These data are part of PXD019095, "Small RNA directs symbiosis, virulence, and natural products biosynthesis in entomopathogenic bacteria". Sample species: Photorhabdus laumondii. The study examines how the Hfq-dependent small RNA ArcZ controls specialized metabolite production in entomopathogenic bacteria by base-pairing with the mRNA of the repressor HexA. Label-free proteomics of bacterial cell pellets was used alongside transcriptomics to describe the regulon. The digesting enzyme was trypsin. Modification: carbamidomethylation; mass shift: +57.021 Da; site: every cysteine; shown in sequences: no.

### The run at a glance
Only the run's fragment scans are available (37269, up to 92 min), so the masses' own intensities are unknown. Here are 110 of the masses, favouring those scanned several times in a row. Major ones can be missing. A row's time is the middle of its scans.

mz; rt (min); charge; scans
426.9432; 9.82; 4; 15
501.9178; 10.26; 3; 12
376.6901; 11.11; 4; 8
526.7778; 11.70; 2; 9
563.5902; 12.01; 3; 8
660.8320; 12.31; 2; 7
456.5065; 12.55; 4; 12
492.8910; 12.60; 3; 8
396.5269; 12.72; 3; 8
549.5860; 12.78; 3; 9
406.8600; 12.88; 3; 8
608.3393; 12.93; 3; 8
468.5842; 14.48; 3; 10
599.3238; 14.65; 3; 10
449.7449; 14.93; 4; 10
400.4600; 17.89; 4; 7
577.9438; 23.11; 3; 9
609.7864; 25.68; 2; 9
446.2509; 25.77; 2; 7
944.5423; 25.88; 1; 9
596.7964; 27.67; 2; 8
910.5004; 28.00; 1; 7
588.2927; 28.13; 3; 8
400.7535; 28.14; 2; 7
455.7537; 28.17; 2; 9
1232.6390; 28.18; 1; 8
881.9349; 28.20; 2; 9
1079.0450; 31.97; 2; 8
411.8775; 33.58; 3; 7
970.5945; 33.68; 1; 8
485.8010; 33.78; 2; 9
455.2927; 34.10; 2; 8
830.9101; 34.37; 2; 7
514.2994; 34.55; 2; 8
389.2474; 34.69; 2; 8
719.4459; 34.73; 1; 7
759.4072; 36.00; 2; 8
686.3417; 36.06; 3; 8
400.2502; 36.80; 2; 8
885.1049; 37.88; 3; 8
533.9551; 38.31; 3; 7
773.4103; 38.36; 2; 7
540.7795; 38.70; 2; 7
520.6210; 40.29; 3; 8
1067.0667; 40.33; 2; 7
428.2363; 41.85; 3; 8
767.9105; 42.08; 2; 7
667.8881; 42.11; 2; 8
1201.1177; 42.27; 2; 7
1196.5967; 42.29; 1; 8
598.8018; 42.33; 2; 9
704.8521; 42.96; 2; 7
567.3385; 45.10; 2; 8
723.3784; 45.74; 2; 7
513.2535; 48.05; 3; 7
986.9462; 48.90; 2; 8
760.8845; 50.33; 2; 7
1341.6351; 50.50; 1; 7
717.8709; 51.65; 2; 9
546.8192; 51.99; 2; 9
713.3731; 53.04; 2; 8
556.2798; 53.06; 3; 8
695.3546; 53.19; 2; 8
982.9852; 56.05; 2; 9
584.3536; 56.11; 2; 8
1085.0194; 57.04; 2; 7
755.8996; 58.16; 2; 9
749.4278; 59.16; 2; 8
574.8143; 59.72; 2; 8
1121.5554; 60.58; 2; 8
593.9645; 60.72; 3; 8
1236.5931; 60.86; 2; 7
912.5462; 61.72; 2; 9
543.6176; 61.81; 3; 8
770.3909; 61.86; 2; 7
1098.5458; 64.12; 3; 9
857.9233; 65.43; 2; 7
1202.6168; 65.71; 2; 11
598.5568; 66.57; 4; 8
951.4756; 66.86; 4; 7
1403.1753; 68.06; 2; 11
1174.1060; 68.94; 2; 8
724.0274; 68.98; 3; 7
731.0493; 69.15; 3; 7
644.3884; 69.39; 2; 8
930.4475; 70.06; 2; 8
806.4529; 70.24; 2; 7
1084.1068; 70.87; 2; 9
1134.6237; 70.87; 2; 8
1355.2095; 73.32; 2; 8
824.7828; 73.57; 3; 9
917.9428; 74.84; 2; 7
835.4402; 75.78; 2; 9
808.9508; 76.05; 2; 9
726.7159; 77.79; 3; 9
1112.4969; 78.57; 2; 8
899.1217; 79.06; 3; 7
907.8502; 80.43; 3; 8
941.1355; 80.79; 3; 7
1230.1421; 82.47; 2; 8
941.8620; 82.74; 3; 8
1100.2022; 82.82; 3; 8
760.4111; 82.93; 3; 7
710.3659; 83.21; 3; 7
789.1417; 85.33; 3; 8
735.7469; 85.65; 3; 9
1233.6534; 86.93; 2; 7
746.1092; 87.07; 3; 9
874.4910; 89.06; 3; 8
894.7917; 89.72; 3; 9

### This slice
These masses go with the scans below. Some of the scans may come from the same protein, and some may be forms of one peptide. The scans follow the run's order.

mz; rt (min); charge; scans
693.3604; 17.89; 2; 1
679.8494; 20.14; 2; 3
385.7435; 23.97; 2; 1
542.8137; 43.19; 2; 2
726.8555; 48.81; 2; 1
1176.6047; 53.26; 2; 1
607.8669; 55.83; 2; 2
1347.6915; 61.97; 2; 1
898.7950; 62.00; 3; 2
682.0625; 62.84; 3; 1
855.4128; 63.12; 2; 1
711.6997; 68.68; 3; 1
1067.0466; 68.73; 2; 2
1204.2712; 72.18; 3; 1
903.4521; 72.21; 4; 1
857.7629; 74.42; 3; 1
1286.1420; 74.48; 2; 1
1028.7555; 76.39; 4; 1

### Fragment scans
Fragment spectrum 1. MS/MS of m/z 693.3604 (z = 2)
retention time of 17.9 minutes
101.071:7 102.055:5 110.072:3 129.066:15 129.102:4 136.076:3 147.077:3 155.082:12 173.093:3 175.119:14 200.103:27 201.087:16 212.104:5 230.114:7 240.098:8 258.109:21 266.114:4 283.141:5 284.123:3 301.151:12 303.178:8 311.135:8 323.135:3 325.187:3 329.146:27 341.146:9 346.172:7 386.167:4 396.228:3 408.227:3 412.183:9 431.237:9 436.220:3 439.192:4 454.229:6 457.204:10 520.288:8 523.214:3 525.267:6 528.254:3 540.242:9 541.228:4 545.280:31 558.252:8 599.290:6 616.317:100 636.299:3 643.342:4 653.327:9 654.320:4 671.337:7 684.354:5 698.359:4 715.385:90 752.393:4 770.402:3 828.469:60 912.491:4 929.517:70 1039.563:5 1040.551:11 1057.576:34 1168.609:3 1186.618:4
Assignment: AGAEQTLVANQQR (99%)
Protein: Molybdopterin-guanine dinucleotide biosynthesis protein B (mobB, A0A6L9JP78)
Fragment annotation: a_2 101.071, imm. E 102.055, b_2 129.066, internal-AE-CO 173.093, y_1 175.119, b_3 200.103, internal-AE 201.087, internal-QT-H2O 212.104, internal-QT 230.114, internal-EQ-H2O 240.098, internal-EQ 258.109, a_4 301.151, y_2 303.178, b_4-H2O 311.135, b_4 329.146, internal-GAEQ 386.167, y_3 431.237, b_5-H2O 439.192, b_5 457.204, y_9-H2O(2+) 520.288, y_4-NH3 528.254, b_6-H2O 540.242, b_6-NH3 541.228, y_4 545.280, b_6 558.252, y_5-NH3 599.290, y_5 616.317, a_7 643.342, b_7-H2O 653.327, b_7-H2O M+1 654.320, b_7 671.337, parent-H2O(2+) 684.354, y_6-NH3 698.359, y_6 715.385, b_8-H2O 752.393, b_8 770.402, y_7 828.469, y_8-NH3 912.491, y_8 929.517, y_9-H2O 1039.563, y_9-NH3 1040.551, y_9 1057.576, y_10-H2O 1168.609, y_10 1186.618

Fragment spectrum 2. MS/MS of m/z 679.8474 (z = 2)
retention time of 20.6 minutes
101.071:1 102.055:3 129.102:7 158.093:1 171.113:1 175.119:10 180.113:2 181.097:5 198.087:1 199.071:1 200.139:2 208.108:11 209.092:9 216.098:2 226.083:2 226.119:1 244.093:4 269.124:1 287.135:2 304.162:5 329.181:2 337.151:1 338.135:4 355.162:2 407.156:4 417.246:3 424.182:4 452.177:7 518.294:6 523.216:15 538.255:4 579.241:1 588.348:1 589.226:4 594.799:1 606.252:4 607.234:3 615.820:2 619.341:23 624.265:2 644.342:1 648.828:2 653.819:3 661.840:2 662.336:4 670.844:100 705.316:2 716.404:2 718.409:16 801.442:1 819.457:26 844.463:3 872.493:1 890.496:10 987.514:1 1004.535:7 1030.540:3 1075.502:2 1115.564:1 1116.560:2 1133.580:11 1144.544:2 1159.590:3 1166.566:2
Assignment: QPENATVTTIER (99%)
Protein: Carbamoyl phosphate synthase large chain (carB, A0A6L9JNM4)
Fragment annotation: a_1 101.071, imm. E 102.055, y_1-NH3 158.093, y_1 175.119, b_2-H2O 208.108, b_2-NH3 209.092, internal-EN-CO 216.098, internal-EN-H2O 226.083, b_2 226.119, internal-EN 244.093, y_2-NH3 287.135, y_2 304.162, b_3-H2O 337.151, b_3-NH3 338.135, b_3 355.162, y_3 417.246, b_4-NH3 452.177, y_4 518.294, b_5-NH3 523.216, y_11(2+) 615.820, y_5 619.341, b_6-NH3 624.265, parent-H2O(2+) 670.844, y_6 718.409, y_7-H2O 801.442, y_7 819.457, y_8-H2O 872.493, y_8 890.496, y_9-NH3 987.514, y_9 1004.535, y_10-H2O 1115.564, y_10-NH3 1116.560, y_10 1133.580, b_11-H2O 1166.566
Probably co-isolated: AKEWQQTLAQR, 2+, precursor 679.87. Ions: b_2 200.139, b_3 329.181, y_5 588.348, y_6 716.404, y_7 844.463, y_8 1030.540, y_9 1159.590

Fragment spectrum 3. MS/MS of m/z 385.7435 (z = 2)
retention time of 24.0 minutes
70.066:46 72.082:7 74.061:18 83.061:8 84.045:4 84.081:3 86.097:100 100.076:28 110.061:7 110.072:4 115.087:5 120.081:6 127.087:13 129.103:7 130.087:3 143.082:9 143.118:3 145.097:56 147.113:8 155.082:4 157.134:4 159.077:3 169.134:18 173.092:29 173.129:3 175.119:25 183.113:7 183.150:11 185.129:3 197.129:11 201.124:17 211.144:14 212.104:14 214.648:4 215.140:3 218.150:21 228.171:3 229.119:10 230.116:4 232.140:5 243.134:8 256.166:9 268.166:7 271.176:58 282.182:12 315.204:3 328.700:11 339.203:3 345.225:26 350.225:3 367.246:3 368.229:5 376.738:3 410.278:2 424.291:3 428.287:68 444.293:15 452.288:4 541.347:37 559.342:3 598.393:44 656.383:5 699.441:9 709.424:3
Assignment: ATGLPLAK (99%)
Protein: Carbamoyl phosphate synthase large chain (carB, A0A6L9JNM4)
Fragment annotation: imm. P 70.066, imm. T 74.061, imm. K-NH3 84.081, imm. L/I 86.097, y_1-H2O 129.103, y_1-NH3 130.087, a_2 145.097, y_1 147.113, b_2-H2O 155.082, internal-LA-CO 157.134, internal-TG 159.077, b_2 173.092, internal-LP-CO 183.150, internal-LA 185.129, y_2-NH3 201.124, internal-LP 211.144, b_3-H2O 212.104, y_4(2+) 214.648, y_2 218.150, b_3 230.116, internal-GLP 268.166, internal-PLA 282.182, y_7(2+) 350.225, parent-H2O(2+) 376.738, y_4-H2O 410.278, y_4 428.287, y_6 598.393, y_7 699.441
Probably co-isolated: LDPVIGR, 2+, precursor 385.23. Ions: y_1 175.119, b_2 229.119, y_2 232.140, y_3 345.225, y_4 444.293, y_5 541.347, y_6 656.383

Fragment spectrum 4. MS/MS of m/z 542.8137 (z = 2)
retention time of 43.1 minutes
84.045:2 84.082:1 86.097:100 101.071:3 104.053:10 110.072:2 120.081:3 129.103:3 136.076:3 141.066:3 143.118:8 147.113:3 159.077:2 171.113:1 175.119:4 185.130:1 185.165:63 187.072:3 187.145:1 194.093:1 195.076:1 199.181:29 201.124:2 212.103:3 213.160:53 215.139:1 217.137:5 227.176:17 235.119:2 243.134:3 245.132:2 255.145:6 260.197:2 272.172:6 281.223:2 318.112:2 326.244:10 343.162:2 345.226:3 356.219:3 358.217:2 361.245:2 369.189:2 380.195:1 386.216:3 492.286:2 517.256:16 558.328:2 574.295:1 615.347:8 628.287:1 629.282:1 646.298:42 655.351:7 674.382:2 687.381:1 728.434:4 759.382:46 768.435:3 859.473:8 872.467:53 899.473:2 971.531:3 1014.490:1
Assignment: LVIIEMNPR (99%)
Protein: Carbamoyl phosphate synthase large chain (carB, A0A6L9JNM4)
Fragment annotation: imm. E-H2O 84.045, imm. L/I 86.097, imm. M 104.053, y_1 175.119, a_2 185.165, internal-II-CO 199.181, internal-NP 212.103, b_2 213.160, internal-IE-CO 215.139, internal-II 227.176, internal-IE 243.134, y_2-NH3 255.145, y_2 272.172, b_3 326.244, internal-IIE 356.219, y_3-NH3 369.189, y_6(2+) 380.195, y_3 386.216, y_4 517.256, y_5-H2O 628.287, y_5 646.298, y_6 759.382, y_7 872.467, y_8 971.531

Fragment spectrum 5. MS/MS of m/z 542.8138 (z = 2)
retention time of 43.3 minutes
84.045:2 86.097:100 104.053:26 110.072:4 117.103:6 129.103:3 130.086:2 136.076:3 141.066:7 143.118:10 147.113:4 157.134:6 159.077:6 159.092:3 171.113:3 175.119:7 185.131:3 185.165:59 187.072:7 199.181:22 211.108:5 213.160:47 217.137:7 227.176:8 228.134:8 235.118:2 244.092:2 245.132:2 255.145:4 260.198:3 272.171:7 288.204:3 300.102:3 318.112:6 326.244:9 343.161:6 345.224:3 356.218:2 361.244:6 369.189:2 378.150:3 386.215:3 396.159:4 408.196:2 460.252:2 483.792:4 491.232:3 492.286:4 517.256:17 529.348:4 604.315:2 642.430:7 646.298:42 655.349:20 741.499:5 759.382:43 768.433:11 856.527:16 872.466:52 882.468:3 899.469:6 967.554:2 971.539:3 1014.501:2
Same precursor as scan 4 and at about the same time. The peaks in common include scan 4's y_1, y_2, y_3, y_4, y_5, y_6, y_7 and y_8.
Assignment: LVIIEMNPR (99%)
Protein: Carbamoyl phosphate synthase large chain (carB, A0A6L9JNM4)
Fragment annotation: imm. E-H2O 84.045, imm. L/I 86.097, imm. M 104.053, y_1 175.119, a_2 185.165, internal-II-CO 199.181, b_2 213.160, internal-II 227.176, y_2-NH3 255.145, y_2 272.171, b_3 326.244, internal-IIE 356.218, y_3-NH3 369.189, y_3 386.215, y_4 517.256, y_5 646.298, y_6 759.382, y_7 872.466, y_8 971.539
Probably co-isolated: VQDVIQIIR, 2+, precursor 542.33. Ions: b_2 228.134, y_2 288.204, b_3 343.161, y_4 529.348, y_5 642.430, y_6 741.499, y_7 856.527

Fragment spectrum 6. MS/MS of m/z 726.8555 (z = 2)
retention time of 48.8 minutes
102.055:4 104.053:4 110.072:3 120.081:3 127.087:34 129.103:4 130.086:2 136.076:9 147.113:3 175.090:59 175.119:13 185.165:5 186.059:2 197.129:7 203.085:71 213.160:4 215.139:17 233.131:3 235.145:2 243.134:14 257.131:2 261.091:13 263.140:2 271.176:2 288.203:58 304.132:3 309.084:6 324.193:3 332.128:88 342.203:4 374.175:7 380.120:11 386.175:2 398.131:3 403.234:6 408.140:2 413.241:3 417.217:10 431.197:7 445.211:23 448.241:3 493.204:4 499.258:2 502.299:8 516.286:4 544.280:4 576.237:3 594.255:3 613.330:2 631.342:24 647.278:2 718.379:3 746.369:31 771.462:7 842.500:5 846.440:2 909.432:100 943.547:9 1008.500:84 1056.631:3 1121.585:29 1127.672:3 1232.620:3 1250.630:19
Assignment: AMEIVYDEVDLR (99%)
Protein: Carbamoyl phosphate synthase large chain (carB, A0A6L9JNM4)
Fragment annotation: imm. E 102.055, imm. M 104.053, imm. Y 136.076, a_2 175.090, y_1 175.119, internal-IV-CO 185.165, b_2 203.085, internal-IV 213.160, internal-EI-CO 215.139, internal-VY-CO 235.145, internal-EI 243.134, internal-ME 261.091, internal-VY 263.140, y_2-NH3 271.176, y_2 288.203, a_3 304.132, internal-EIV-H2O 324.193, b_3 332.128, internal-EIV 342.203, internal-MEI 374.175, y_3 403.234, internal-YDE 408.140, a_4 417.217, b_4 445.211, y_4 502.299, a_5 516.286, b_5 544.280, y_5-H2O 613.330, y_5 631.342, y_6 746.369, y_7 909.432, y_8 1008.500, y_9 1121.585, y_10-H2O 1232.620, y_10 1250.630

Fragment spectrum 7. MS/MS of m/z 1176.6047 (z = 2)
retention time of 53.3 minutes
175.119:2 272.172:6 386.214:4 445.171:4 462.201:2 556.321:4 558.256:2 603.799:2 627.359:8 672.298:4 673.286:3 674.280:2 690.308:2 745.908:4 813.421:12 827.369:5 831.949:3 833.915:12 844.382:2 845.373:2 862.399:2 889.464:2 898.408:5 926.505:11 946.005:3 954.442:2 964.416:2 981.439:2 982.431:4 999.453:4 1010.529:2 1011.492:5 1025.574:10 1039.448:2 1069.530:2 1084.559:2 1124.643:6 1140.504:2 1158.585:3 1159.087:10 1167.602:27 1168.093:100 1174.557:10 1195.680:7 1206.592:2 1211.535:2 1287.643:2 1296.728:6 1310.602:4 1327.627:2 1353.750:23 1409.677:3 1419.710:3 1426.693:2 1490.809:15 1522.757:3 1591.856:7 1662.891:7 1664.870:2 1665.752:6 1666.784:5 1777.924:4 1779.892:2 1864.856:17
Assignment: QGFELDATHGTAVVLGEAGINPR (99%)
Protein: Carbamoyl phosphate synthase large chain (carB, A0A6L9JNM4)
Fragment annotation: y_1 175.119, y_2 272.172, y_3 386.214, b_4-NH3 445.171, b_4 462.201, y_5 556.321, b_5-NH3 558.256, y_6 627.359, b_6-H2O 672.298, b_6-NH3 673.286, b_6-NH3 M+1 674.280, b_6 690.308, y_15(2+) 745.908, y_8 813.421, y_17(2+) 831.949, b_8-H2O 844.382, b_8-NH3 845.373, b_8 862.399, y_18(2+) 889.464, y_9 926.505, y_19(2+) 946.005, b_9-H2O 981.439, b_9-NH3 982.431, b_9 999.453, y_20(2+) 1010.529, y_10 1025.574, b_10-NH3 1039.448, y_11 1124.643, b_11-NH3 1140.504, parent-H2O(2+) 1167.602, parent-NH3(2+) 1168.093, y_12 1195.680, b_12-NH3 1211.535, y_13 1296.728, b_13-NH3 1310.602, b_13 1327.627, y_14 1353.750, b_14-NH3 1409.677, b_14 1426.693, y_15 1490.809, b_15-NH3 1522.757, y_16 1591.856, y_17 1662.891, y_18 1777.924

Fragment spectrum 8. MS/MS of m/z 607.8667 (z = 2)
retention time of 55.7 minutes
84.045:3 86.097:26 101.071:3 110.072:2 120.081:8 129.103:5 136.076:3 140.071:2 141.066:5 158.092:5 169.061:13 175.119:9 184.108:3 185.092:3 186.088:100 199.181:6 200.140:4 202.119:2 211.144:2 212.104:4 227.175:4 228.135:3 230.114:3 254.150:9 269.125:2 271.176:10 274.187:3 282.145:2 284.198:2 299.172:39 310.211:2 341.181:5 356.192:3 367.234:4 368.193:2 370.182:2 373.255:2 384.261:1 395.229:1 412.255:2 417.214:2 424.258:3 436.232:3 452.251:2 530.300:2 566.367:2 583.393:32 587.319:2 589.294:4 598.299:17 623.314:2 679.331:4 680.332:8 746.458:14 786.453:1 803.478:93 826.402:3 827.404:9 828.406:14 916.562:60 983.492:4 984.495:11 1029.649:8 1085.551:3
Assignment: ANILGYPLVVR (99%)
Protein: Carbamoyl phosphate synthase large chain (carB, A0A6L9JNM4)
Fragment annotation: imm. L/I 86.097, imm. Y 136.076, a_2 158.092, b_2-NH3 169.061, y_1 175.119, b_2 186.088, internal-IL-CO 199.181, internal-NI-CO 200.140, internal-PL 211.144, internal-IL 227.175, internal-NI 228.135, a_3 271.176, y_2 274.187, b_3-NH3 282.145, internal-ILG 284.198, b_3 299.172, internal-PLV 310.211, y_3 373.255, a_4 384.261, b_4-NH3 395.229, b_4 412.255, b_5-NH3 452.251, y_5-NH3 566.367, y_5 583.393, y_6 746.458, y_7-NH3 786.453, y_7 803.478, y_8 916.562, y_9 1029.649

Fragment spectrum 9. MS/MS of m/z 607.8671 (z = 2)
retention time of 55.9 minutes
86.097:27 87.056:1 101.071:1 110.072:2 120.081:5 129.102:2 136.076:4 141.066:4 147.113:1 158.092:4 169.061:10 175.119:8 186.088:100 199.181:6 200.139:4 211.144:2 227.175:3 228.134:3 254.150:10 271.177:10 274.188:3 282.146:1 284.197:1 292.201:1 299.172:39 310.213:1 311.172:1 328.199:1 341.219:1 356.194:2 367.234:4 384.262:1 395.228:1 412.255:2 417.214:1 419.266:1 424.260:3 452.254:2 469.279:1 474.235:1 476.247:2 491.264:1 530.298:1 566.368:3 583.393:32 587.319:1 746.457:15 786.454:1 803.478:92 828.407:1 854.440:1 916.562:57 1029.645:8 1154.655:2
The same precursor as scan 8 and at about the same time. Shared peaks include scan 8's b_4, y_1, y_2, y_5, y_6, y_7, y_8 and y_9.
Assignment: ANILGYPLVVR (99%)
Protein: Carbamoyl phosphate synthase large chain (carB, A0A6L9JNM4)
Fragment annotation: imm. L/I 86.097, imm. N 87.056, imm. Y 136.076, a_2 158.092, b_2-NH3 169.061, y_1 175.119, b_2 186.088, internal-IL-CO 199.181, internal-NI-CO 200.139, internal-PL 211.144, internal-IL 227.175, internal-NI 228.134, a_3 271.177, y_2 274.188, b_3-NH3 282.146, internal-ILG 284.197, y_5(2+) 292.201, b_3 299.172, internal-PLV 310.213, internal-NIL 341.219, a_4 384.262, b_4-NH3 395.228, b_4 412.255, b_5-NH3 452.254, b_5 469.279, y_5-NH3 566.368, y_5 583.393, y_6 746.457, y_7-NH3 786.454, y_7 803.478, y_8 916.562, y_9 1029.645

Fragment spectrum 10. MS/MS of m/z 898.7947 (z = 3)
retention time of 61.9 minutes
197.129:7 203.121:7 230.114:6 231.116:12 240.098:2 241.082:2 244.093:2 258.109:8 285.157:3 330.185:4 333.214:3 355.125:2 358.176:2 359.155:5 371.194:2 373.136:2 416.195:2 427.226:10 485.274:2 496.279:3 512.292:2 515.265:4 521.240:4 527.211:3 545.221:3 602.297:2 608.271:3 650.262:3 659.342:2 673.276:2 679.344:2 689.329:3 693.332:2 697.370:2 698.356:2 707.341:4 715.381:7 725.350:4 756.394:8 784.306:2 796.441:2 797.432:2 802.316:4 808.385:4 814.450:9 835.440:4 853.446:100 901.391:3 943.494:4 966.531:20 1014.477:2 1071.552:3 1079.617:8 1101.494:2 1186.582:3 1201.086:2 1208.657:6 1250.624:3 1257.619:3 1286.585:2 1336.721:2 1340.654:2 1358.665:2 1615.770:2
Assignment: VMVGQSLVEQDATQEIIPPYYSVK (99%)
Protein: Carbamoyl phosphate synthase large chain (carB, A0A6L9JNM4)
Fragment annotation: a_2 203.121, internal-TQ 230.114, b_2 231.116, internal-EQ-H2O 240.098, internal-QD 244.093, internal-EQ 258.109, internal-VGQ 285.157, b_3 330.185, y_3 333.214, internal-EQD-H2O 355.125, internal-PPY 358.176, internal-TQE 359.155, internal-QEI 371.194, internal-EQD 373.136, internal-MVGQ 416.195, y_7(2+) 427.226, y_4 496.279, b_5 515.265, internal-PPYY 521.240, b_6 602.297, internal-PPYYS 608.271, y_5 659.342, b_7-H2O 697.370, b_7-NH3 698.356, internal-PPYYSV 707.341, b_7 715.381, y_6 756.394, b_8-H2O 796.441, b_8-NH3 797.432, b_8 814.450, y_7-H2O 835.440, y_7 853.446, b_9 943.494, y_8 966.531, b_10 1071.552, y_9 1079.617, b_11 1186.582, y_10 1208.657, b_12 1257.619, y_11 1336.721, b_13-H2O 1340.654, b_13 1358.665, b_15 1615.770

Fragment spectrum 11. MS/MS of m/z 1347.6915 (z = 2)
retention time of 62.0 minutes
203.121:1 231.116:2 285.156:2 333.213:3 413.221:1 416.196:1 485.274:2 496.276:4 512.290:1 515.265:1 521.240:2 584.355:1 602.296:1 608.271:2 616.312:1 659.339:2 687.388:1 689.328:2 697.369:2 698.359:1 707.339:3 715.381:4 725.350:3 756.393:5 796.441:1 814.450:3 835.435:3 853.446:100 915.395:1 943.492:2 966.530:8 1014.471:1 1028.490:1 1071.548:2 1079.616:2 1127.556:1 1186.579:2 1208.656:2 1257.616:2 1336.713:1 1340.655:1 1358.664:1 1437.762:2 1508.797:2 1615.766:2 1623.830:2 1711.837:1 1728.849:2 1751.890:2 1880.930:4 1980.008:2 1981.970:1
The same neutral mass as scan 10, in a different charge state and at about the same time. Recurring here: scan 10's y_4, y_5, y_6, y_7, y_8, y_9, y_10 and y_11.
Assignment: VMVGQSLVEQDATQEIIPPYYSVK (99%)
Protein: Carbamoyl phosphate synthase large chain (carB, A0A6L9JNM4)
Fragment annotation: a_2 203.121, b_2 231.116, internal-VGQ 285.156, y_3 333.213, internal-MVGQ 416.196, y_4 496.276, b_5 515.265, internal-PPYY 521.240, b_6 602.296, internal-PPYYS 608.271, y_5 659.339, a_7 687.388, b_7-H2O 697.369, b_7-NH3 698.359, internal-PPYYSV 707.339, b_7 715.381, y_6 756.393, b_8-H2O 796.441, b_8 814.450, y_7-H2O 835.435, y_7 853.446, b_9 943.492, y_8 966.530, b_10 1071.548, y_9 1079.616, b_11 1186.579, y_10 1208.656, b_12 1257.616, y_11 1336.713, b_13-H2O 1340.655, b_13 1358.664, y_12 1437.762, y_13 1508.797, b_15 1615.766, y_14 1623.830, b_16 1728.849, y_15 1751.890, y_16 1880.930, y_17 1980.008

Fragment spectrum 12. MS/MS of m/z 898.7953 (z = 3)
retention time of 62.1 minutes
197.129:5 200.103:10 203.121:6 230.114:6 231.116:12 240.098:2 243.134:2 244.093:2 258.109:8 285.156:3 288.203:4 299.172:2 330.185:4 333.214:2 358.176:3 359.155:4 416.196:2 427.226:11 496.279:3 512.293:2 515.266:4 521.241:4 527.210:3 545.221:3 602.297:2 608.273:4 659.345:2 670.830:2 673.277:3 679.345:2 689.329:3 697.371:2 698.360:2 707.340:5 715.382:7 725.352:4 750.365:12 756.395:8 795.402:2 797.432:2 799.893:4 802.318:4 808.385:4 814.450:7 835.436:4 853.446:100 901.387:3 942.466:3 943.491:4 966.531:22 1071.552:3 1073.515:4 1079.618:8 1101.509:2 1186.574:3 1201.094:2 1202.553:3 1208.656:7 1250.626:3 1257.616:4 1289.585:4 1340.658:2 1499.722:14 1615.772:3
Same precursor as scan 10 and at about the same time. Shared peaks include that scan's y_4, y_5, y_6, y_7, y_7(2+), y_8, y_9 and y_10.
Assignment: VMVGQSLVEQDATQEIIPPYYSVK (99%)
Protein: Carbamoyl phosphate synthase large chain (carB, A0A6L9JNM4)
Fragment annotation: a_2 203.121, internal-TQ 230.114, b_2 231.116, internal-EQ-H2O 240.098, internal-EI 243.134, internal-QD 244.093, internal-EQ 258.109, internal-VGQ 285.156, b_3 330.185, y_3 333.214, internal-PPY 358.176, internal-TQE 359.155, internal-MVGQ 416.196, y_7(2+) 427.226, y_4 496.279, b_5 515.266, internal-PPYY 521.241, b_6 602.297, internal-PPYYS 608.273, y_5 659.345, b_7-H2O 697.371, b_7-NH3 698.360, internal-PPYYSV 707.340, b_7 715.382, y_6 756.395, b_8 814.450, y_7-H2O 835.436, y_7 853.446, b_9 943.491, y_8 966.531, b_10 1071.552, y_9 1079.618, b_11 1186.574, y_10 1208.656, b_12 1257.616, b_13-H2O 1340.658, b_15 1615.772

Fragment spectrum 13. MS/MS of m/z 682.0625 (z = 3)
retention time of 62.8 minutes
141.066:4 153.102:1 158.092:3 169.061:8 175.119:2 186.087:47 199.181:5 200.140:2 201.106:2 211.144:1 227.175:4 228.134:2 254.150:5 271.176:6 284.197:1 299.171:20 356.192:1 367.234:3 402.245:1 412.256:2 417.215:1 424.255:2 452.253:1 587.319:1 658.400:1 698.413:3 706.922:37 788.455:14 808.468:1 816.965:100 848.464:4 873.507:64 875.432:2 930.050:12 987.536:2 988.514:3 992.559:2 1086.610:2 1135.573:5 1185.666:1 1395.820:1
Relative to scan 9, the neutral mass is about 829.45 Da heavier. Shared peaks include that scan's b_2, b_3, b_4 and y_1. Shifted by that mass, divided by the ion's charge: scan 9's y_5(2+) to 706.922 (y_13(2+) here).
Assignment: ANILGYPLVVRPSYVLGGR (99%)
Protein: Carbamoyl phosphate synthase large chain (carB, A0A6L9JNM4)
Fragment annotation: a_2 158.092, b_2-NH3 169.061, y_1 175.119, b_2 186.087, internal-IL-CO 199.181, internal-NI-CO 200.140, internal-PL 211.144, internal-IL 227.175, internal-NI 228.134, a_3 271.176, internal-ILG 284.197, b_3 299.171, y_4 402.245, b_4 412.256, b_5-NH3 452.253, y_12(2+) 658.400, y_13-NH3(2+) 698.413, y_13(2+) 706.922, y_14(2+) 788.455, y_15(2+) 816.965, y_8 848.464, y_16(2+) 873.507, y_17(2+) 930.050, y_9-NH3 987.536, y_10-NH3 1086.610, y_11-NH3 1185.666, y_13-NH3 1395.820

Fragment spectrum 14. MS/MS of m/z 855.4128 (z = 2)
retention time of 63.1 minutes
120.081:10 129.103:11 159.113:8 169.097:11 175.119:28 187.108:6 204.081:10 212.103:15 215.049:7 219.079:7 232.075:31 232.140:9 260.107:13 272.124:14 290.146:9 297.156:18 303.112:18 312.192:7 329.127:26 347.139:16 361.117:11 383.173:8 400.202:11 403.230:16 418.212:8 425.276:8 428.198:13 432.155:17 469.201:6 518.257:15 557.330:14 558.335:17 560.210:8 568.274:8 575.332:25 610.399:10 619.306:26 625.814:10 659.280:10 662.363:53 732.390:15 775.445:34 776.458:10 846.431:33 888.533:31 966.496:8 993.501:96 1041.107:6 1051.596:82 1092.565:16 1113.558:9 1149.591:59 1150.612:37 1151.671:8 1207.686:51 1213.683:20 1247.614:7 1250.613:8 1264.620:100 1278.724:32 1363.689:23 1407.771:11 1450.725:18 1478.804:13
Assignment: AGMSVDGVFNLTDIDR (99%)
Protein: Carbamoyl phosphate synthase large chain (carB, A0A6L9JNM4)
Fragment annotation: imm. F 120.081, internal-SV-CO 159.113, internal-SV-H2O 169.097, y_1 175.119, internal-SV 187.108, internal-MS 219.079, b_3 260.107, internal-VDG 272.124, y_2 290.146, b_4-H2O 329.127, b_4 347.139, y_3 403.230, internal-GVFN 418.212, b_5-H2O 428.198, y_4 518.257, y_5 619.306, y_6 732.390, y_7 846.431, y_8 993.501, y_9 1092.565, y_10 1149.591, y_10 M+1 1150.612, y_11 1264.620, y_12 1363.689, y_13 1450.725
Probably co-isolated: ACAEAGVYLISPFVGR, 2+, precursor 855.44. Ions: b_2 232.075, y_2 232.140, b_3 303.112, b_4 432.155, b_6 560.210, y_5 575.332, b_7 659.280, y_6 662.363, y_7 775.445, y_8 888.533, y_9 1051.596, y_11 1207.686, y_12 1278.724, y_13 1407.771, y_14 1478.804

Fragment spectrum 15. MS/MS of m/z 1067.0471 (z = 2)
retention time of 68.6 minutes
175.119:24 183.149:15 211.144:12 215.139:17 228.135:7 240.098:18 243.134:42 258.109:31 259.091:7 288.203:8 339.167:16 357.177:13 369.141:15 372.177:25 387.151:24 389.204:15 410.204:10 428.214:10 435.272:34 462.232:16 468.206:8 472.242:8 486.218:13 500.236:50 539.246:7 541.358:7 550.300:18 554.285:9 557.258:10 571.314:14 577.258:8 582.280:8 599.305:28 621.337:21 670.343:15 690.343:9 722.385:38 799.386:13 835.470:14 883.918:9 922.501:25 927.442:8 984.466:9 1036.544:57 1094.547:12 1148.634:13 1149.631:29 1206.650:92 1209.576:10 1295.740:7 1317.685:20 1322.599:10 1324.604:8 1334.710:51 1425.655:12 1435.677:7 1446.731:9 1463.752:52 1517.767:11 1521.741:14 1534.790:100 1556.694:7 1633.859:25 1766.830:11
Assignment: LEEQVAEQGINSLTADFLR (99%)
Protein: Carbamoyl phosphate synthase large chain (carB, A0A6L9JNM4)
Fragment annotation: y_1 175.119, a_2 215.139, internal-QV 228.135, internal-EQ-H2O 240.098, b_2 243.134, internal-EQ 258.109, internal-EE 259.091, y_2 288.203, internal-EQV-H2O 339.167, internal-EQV 357.177, internal-EEQ-H2O 369.141, b_3 372.177, internal-EEQ 387.151, internal-EQVA 428.214, y_3 435.272, a_4 472.242, internal-EEQV 486.218, b_4 500.236, y_4 550.300, a_5 571.314, b_5-NH3 582.280, b_5 599.305, y_5 621.337, b_6 670.343, y_6 722.385, b_7 799.386, y_7 835.470, y_8 922.501, b_8 927.442, b_9 984.466, y_9 1036.544, y_10 1149.631, y_11 1206.650, y_12-NH3 1317.685, y_12 1334.710, y_13-NH3 1446.731, y_13 1463.752, y_14-NH3 1517.767, y_14 1534.790, y_15 1633.859

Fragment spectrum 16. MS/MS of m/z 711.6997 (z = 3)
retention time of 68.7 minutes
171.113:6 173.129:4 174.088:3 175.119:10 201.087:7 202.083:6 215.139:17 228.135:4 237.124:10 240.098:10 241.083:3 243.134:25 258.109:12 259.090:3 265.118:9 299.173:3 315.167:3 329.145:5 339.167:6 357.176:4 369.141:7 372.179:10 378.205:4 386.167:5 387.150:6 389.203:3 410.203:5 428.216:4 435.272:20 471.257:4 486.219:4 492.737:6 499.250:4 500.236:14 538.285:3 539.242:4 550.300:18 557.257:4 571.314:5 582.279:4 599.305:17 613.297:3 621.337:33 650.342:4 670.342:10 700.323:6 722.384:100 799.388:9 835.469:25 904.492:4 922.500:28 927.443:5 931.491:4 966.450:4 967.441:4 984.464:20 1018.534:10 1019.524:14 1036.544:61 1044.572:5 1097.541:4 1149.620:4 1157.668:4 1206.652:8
The same neutral mass as scan 15, in a different charge state and at about the same time. Shared peaks include scan 15's y_4, y_5, y_6, y_7, y_8, y_9, y_10 and y_11.
Assignment: LEEQVAEQGINSLTADFLR (99%)
Protein: Carbamoyl phosphate synthase large chain (carB, A0A6L9JNM4)
Fragment annotation: internal-VA 171.113, internal-NS-CO 174.088, y_1 175.119, internal-AE 201.087, internal-NS 202.083, a_2 215.139, internal-QV 228.135, internal-EQ-H2O 240.098, internal-EE-H2O 241.083, b_2 243.134, internal-EQ 258.109, internal-EE 259.090, internal-QVA 299.173, internal-INS 315.167, internal-AEQ 329.145, internal-EQV-H2O 339.167, internal-EQV 357.176, internal-EEQ-H2O 369.141, b_3 372.179, internal-AEQG 386.167, internal-EEQ 387.150, internal-EQVA 428.216, y_3 435.272, internal-EEQV 486.219, b_4 500.236, y_4 550.300, a_5 571.314, b_5-NH3 582.279, b_5 599.305, y_5 621.337, b_6 670.342, y_6 722.384, b_7 799.388, y_7 835.469, y_8-H2O 904.492, y_8 922.500, b_8 927.443, b_9-H2O 966.450, b_9-NH3 967.441, b_9 984.464, y_9-H2O 1018.534, y_9-NH3 1019.524, y_9 1036.544, b_10 1097.541, y_10 1149.620, y_11 1206.652

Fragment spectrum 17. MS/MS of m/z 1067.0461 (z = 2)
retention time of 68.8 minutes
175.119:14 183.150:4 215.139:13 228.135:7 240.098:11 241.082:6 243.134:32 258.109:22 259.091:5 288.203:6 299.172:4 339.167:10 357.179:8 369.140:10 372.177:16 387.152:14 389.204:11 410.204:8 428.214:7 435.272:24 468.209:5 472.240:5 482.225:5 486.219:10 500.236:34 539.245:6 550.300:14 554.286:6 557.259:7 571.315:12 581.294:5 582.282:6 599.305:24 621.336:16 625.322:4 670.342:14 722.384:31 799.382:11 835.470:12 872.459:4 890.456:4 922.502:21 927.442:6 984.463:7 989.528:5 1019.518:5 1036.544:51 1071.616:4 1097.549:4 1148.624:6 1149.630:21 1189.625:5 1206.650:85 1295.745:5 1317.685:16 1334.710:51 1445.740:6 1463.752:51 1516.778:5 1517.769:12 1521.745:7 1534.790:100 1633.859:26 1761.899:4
The same neutral mass as scan 16, at another charge and at about the same time. Recurring here: scan 16's y_4, y_5, y_6, y_7, y_8, y_9, y_10 and y_11.
Assignment: LEEQVAEQGINSLTADFLR (99%)
Protein: Carbamoyl phosphate synthase large chain (carB, A0A6L9JNM4)
Fragment annotation: y_1 175.119, a_2 215.139, internal-QV 228.135, internal-EQ-H2O 240.098, internal-EE-H2O 241.082, b_2 243.134, internal-EQ 258.109, internal-EE 259.091, y_2 288.203, internal-QVA 299.172, internal-EQV-H2O 339.167, internal-EQV 357.179, internal-EEQ-H2O 369.140, b_3 372.177, internal-EEQ 387.152, internal-EQVA 428.214, y_3 435.272, a_4 472.240, b_4-H2O 482.225, internal-EEQV 486.219, b_4 500.236, y_4 550.300, a_5 571.315, b_5-H2O 581.294, b_5-NH3 582.282, b_5 599.305, y_5 621.336, b_6 670.342, y_6 722.384, b_7 799.382, y_7 835.470, y_16-H2O(2+) 872.459, y_8 922.502, b_8 927.442, b_9 984.463, y_9-NH3 1019.518, y_9 1036.544, b_10 1097.549, y_10 1149.630, y_11-NH3 1189.625, y_11 1206.650, y_12-NH3 1317.685, y_12 1334.710, y_13-H2O 1445.740, y_13 1463.752, y_14-H2O 1516.778, y_14-NH3 1517.769, y_14 1534.790, y_15 1633.859

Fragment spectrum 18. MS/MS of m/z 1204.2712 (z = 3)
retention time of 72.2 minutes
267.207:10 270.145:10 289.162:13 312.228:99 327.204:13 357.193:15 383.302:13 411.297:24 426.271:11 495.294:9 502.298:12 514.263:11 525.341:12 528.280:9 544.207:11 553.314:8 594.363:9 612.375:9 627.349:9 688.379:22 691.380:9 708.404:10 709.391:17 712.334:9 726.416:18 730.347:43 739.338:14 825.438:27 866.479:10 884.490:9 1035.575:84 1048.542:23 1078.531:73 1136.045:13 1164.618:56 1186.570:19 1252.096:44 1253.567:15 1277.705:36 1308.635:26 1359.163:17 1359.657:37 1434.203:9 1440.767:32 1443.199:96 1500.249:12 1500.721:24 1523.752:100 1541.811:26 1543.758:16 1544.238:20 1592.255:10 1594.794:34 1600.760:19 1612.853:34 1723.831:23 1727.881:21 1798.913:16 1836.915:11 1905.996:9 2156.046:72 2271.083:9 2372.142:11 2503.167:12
Assignment: VVLVNSNPATIMTDPEMADATYIEPIHWEVVR (99%)
Protein: Carbamoyl phosphate synthase large chain (carB, A0A6L9JNM4)
Fragment annotation: internal-PAT 270.145, b_3 312.228, internal-LVN 327.204, a_4 383.302, b_4 411.297, internal-VLVN 426.271, y_4 502.298, internal-WEVV 514.263, b_5 525.341, internal-PEMAD 544.207, b_6-H2O 594.363, b_6 612.375, y_5 688.379, b_7-H2O 708.404, b_7-NH3 709.391, b_7 726.416, y_6 825.438, y_8 1035.575, y_18(2+) 1078.531, y_19(2+) 1136.045, y_9 1164.618, y_20(2+) 1186.570, y_21(2+) 1252.096, y_10 1277.705, y_22(2+) 1308.635, y_23(2+) 1359.163, y_23(2+) M+1 1359.657, y_25-H2O(2+) 1434.203, y_11 1440.767, y_25(2+) 1443.199, y_12 1541.811, y_28-NH3(2+) 1592.255, y_28(2+) 1600.760, y_13 1612.853, y_14 1727.881, y_15 1798.913, y_18 2156.046, y_19 2271.083, y_20 2372.142, y_21 2503.167
Probably co-isolated: GWLLTLEAPSYQPVITYADNR, 2+, precursor 1204.13. Ions: y_2 289.162, b_3 357.193, y_6 739.338, b_8 884.490, y_9 1048.542, y_13 1523.752, y_14 1594.794, y_15 1723.831, y_16 1836.915

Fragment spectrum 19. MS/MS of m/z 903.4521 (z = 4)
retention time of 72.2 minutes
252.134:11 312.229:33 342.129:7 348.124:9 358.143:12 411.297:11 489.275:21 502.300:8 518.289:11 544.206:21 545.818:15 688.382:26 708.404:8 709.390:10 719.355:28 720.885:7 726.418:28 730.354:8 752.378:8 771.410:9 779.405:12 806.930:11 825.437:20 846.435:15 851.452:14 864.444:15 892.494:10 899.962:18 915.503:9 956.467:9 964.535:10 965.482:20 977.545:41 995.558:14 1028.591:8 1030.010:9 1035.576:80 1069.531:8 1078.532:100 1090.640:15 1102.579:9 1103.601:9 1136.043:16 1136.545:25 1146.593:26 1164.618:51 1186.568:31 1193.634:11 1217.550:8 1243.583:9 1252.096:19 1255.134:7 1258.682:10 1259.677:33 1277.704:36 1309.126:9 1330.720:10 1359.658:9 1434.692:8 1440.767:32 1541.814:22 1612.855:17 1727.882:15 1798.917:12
Same neutral mass as scan 18, in a different charge state and at about the same time. Shared peaks include that scan's y_12, y_13, y_14, y_15, y_18(2+), y_19(2+), y_20(2+) and y_21(2+).
Assignment: VVLVNSNPATIMTDPEMADATYIEPIHWEVVR (99%)
Protein: Carbamoyl phosphate synthase large chain (carB, A0A6L9JNM4)
Fragment annotation: b_3 312.229, internal-DPE 342.129, internal-MTD 348.124, internal-PEM 358.143, b_4 411.297, y_4 502.300, y_8(2+) 518.289, internal-PEMAD 544.206, y_5 688.382, b_7-H2O 708.404, b_7-NH3 709.390, y_18(3+) 719.355, y_11(2+) 720.885, b_7 726.418, y_12(2+) 771.410, y_13(2+) 806.930, y_6 825.437, y_14(2+) 864.444, y_15(2+) 899.962, y_16(2+) 965.482, b_10-H2O 977.545, b_10 995.558, y_17(2+) 1030.010, y_8 1035.576, y_18-H2O(2+) 1069.531, y_18(2+) 1078.532, y_19(2+) 1136.043, y_19(2+) M+1 1136.545, y_9 1164.618, y_20(2+) 1186.568, y_21-NH3(2+) 1243.583, y_21(2+) 1252.096, y_10 1277.704, y_25-NH3(2+) 1434.692, y_11 1440.767, y_12 1541.814, y_13 1612.855, y_14 1727.882, y_15 1798.917

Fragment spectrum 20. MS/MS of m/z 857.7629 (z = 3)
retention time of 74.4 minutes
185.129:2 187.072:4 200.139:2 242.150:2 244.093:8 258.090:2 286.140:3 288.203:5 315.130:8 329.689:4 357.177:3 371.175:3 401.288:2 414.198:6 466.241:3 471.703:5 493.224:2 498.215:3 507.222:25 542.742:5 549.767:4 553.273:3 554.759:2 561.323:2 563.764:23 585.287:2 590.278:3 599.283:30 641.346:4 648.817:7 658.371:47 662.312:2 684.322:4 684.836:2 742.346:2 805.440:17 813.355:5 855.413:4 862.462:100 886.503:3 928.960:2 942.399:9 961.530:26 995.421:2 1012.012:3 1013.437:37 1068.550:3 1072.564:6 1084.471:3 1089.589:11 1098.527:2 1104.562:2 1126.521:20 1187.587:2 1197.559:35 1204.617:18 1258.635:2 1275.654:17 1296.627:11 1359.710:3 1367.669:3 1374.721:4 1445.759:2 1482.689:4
Assignment: SGIAHSMEEALAVADQVGFPCIIR (99%)
Protein: Carbamoyl phosphate synthase large chain (carB, A0A6L9JNM4)
Fragment annotation: internal-IA 185.129, internal-AD 187.072, internal-GIA 242.150, internal-DQ 244.093, internal-PC 258.090, internal-VAD 286.140, y_2 288.203, internal-ADQ 315.130, y_5(2+) 329.689, internal-AVAD 357.177, internal-PCI 371.175, y_3 401.288, internal-VADQ 414.198, b_5 466.241, b_9(2+) 471.703, b_10-H2O(2+) 498.215, b_10(2+) 507.222, b_6 553.273, b_11-H2O(2+) 554.759, y_4 561.323, b_11(2+) 563.764, b_12-H2O(2+) 590.278, b_12(2+) 599.283, y_5-NH3 641.346, b_13(2+) 648.817, y_5 658.371, y_6 805.440, b_8 813.355, b_17(2+) 855.413, y_7 862.462, b_9 942.399, y_8 961.530, b_10-H2O 995.421, b_10 1013.437, y_9-NH3 1072.564, y_9 1089.589, a_11 1098.527, b_11 1126.521, y_10-NH3 1187.587, b_12 1197.559, y_10 1204.617, y_11-NH3 1258.635, y_11 1275.654, b_13 1296.627, b_14 1367.669, y_12 1374.721, y_13 1445.759, b_15 1482.689

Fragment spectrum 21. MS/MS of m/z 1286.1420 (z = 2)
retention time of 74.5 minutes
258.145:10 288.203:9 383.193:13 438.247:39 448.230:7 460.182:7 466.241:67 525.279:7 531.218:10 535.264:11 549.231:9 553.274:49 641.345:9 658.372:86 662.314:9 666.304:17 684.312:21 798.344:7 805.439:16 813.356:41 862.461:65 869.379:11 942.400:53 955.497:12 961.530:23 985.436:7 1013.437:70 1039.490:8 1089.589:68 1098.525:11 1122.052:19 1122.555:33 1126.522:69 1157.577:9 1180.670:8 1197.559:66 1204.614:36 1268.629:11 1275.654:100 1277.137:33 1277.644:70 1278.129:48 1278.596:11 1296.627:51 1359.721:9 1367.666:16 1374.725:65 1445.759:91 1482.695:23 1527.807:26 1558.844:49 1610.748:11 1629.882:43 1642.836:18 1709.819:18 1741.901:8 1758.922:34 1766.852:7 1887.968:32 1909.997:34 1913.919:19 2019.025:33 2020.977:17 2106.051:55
The same neutral mass as scan 20, in a different charge state and at about the same time. Shared peaks include scan 20's y_6, y_7, y_8, y_9, y_10, y_11, y_12 and y_13.
Assignment: SGIAHSMEEALAVADQVGFPCIIR (99%)
Protein: Carbamoyl phosphate synthase large chain (carB, A0A6L9JNM4)
Fragment annotation: b_3 258.145, y_2 288.203, a_5 438.247, b_5-H2O 448.230, b_5 466.241, a_6 525.279, b_6-H2O 535.264, b_6 553.274, y_5-NH3 641.345, y_5 658.372, b_7-H2O 666.304, b_7 684.312, y_6 805.439, b_8 813.356, y_7 862.461, b_9 942.400, y_8 961.530, a_10 985.436, b_10 1013.437, y_9 1089.589, a_11 1098.525, y_20(2+) 1122.052, y_20(2+) M+1 1122.555, b_11 1126.522, y_21(2+) 1157.577, b_12 1197.559, y_10 1204.614, a_13 1268.629, y_11 1275.654, parent-H2O(2+) 1277.137, parent-H2O(2+) M+1 1277.644, parent-H2O(2+) M+2 1278.129, b_13 1296.627, b_14 1367.666, y_12 1374.725, y_13 1445.759, b_15 1482.695, y_14 1558.844, b_16 1610.748, y_15 1629.882, b_17 1709.819, y_16-NH3 1741.901, y_16 1758.922, b_18 1766.852, y_17 1887.968, b_19 1913.919, y_19 2106.051

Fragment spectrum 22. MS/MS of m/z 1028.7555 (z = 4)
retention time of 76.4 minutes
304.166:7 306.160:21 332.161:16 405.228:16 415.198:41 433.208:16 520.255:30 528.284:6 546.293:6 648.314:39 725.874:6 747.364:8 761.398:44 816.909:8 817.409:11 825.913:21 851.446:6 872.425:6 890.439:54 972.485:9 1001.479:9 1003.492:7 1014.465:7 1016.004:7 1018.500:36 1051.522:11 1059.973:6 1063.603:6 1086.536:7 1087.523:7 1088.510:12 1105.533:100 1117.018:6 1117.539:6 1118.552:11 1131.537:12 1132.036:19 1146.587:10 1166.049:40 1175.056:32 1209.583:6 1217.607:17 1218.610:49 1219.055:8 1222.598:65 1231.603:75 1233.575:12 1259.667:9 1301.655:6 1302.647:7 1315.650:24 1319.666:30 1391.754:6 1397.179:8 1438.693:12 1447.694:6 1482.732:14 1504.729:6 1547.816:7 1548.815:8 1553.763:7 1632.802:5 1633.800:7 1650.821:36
Assignment: VLIGGIMEHIEQAGVHSGDSACSLPAYTLSQEIQDVMR (99%)
Protein: Carbamoyl phosphate synthase large chain (carB, A0A6L9JNM4)
Fragment annotation: y_2 306.160, internal-PAY 332.161, y_3 405.228, internal-PAYT 433.208, y_4 520.255, internal-PAYTL 546.293, y_5 648.314, y_6 761.398, y_14-H2O(2+) 816.909, y_14-NH3(2+) 817.409, y_14(2+) 825.913, y_7-H2O 872.425, y_7 890.439, b_19(2+) 972.485, y_8-NH3 1001.479, b_20(2+) 1016.004, y_8 1018.500, b_21(2+) 1051.522, b_10 1063.603, y_9-H2O 1087.523, y_9-NH3 1088.510, y_9 1105.533, b_22(2+) 1131.537, b_22(2+) M+1 1132.036, b_23-H2O(2+) 1166.049, b_23(2+) 1175.056, y_10 1218.610, b_24-H2O(2+) 1222.598, b_24(2+) 1231.603, y_11-H2O 1301.655, y_11-H2O M+1 1302.647, b_26(2+) 1315.650, y_11 1319.666, b_27(2+) 1397.179, b_28-H2O(2+) 1438.693, b_28(2+) 1447.694, y_12 1482.732, b_15 1547.816, b_15 M+1 1548.815, y_13 1553.763, y_14-H2O 1632.802, y_14-NH3 1633.800, y_14 1650.821

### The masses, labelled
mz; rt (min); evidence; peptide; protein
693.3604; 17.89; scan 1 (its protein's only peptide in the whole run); AGAEQTLVANQQR; mobB (rests on one peptide)
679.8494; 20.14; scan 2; QPENATVTTIER; carB
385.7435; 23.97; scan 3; ATGLPLAK; carB
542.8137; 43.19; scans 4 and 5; LVIIEMNPR; carB
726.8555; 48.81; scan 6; AMEIVYDEVDLR; carB
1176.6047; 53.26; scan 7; QGFELDATHGTAVVLGEAGINPR; carB
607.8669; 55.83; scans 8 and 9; ANILGYPLVVR; carB
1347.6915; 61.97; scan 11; VMVGQSLVEQDATQEIIPPYYSVK; carB
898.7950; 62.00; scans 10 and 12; VMVGQSLVEQDATQEIIPPYYSVK; carB
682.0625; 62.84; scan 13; ANILGYPLVVRPSYVLGGR; carB
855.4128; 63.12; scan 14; AGMSVDGVFNLTDIDR; carB
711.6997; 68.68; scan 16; LEEQVAEQGINSLTADFLR; carB
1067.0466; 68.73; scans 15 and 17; LEEQVAEQGINSLTADFLR; carB
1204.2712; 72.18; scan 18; VVLVNSNPATIMTDPEMADATYIEPIHWEVVR; carB
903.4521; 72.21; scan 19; VVLVNSNPATIMTDPEMADATYIEPIHWEVVR; carB
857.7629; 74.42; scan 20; SGIAHSMEEALAVADQVGFPCIIR; carB
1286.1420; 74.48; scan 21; SGIAHSMEEALAVADQVGFPCIIR; carB
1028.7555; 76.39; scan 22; VLIGGIMEHIEQAGVHSGDSACSLPAYTLSQEIQDVMR; carB

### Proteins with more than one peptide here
- Scans 2, 3, 4, 5, 6, 7, 8, 9, 10, 11, 12, 13, 14, 15, 16, 17, 18, 19, 20, 21 and 22: 13 peptides of Carbamoyl phosphate synthase large chain (carB, A0A6L9JNM4). These scans cover residues 44-75, 146-169, 295-303, 445-460, 472-490, 689-700, 705-735, 773-810, 856-863, 868-891 and 967-989 of its 1074 residues.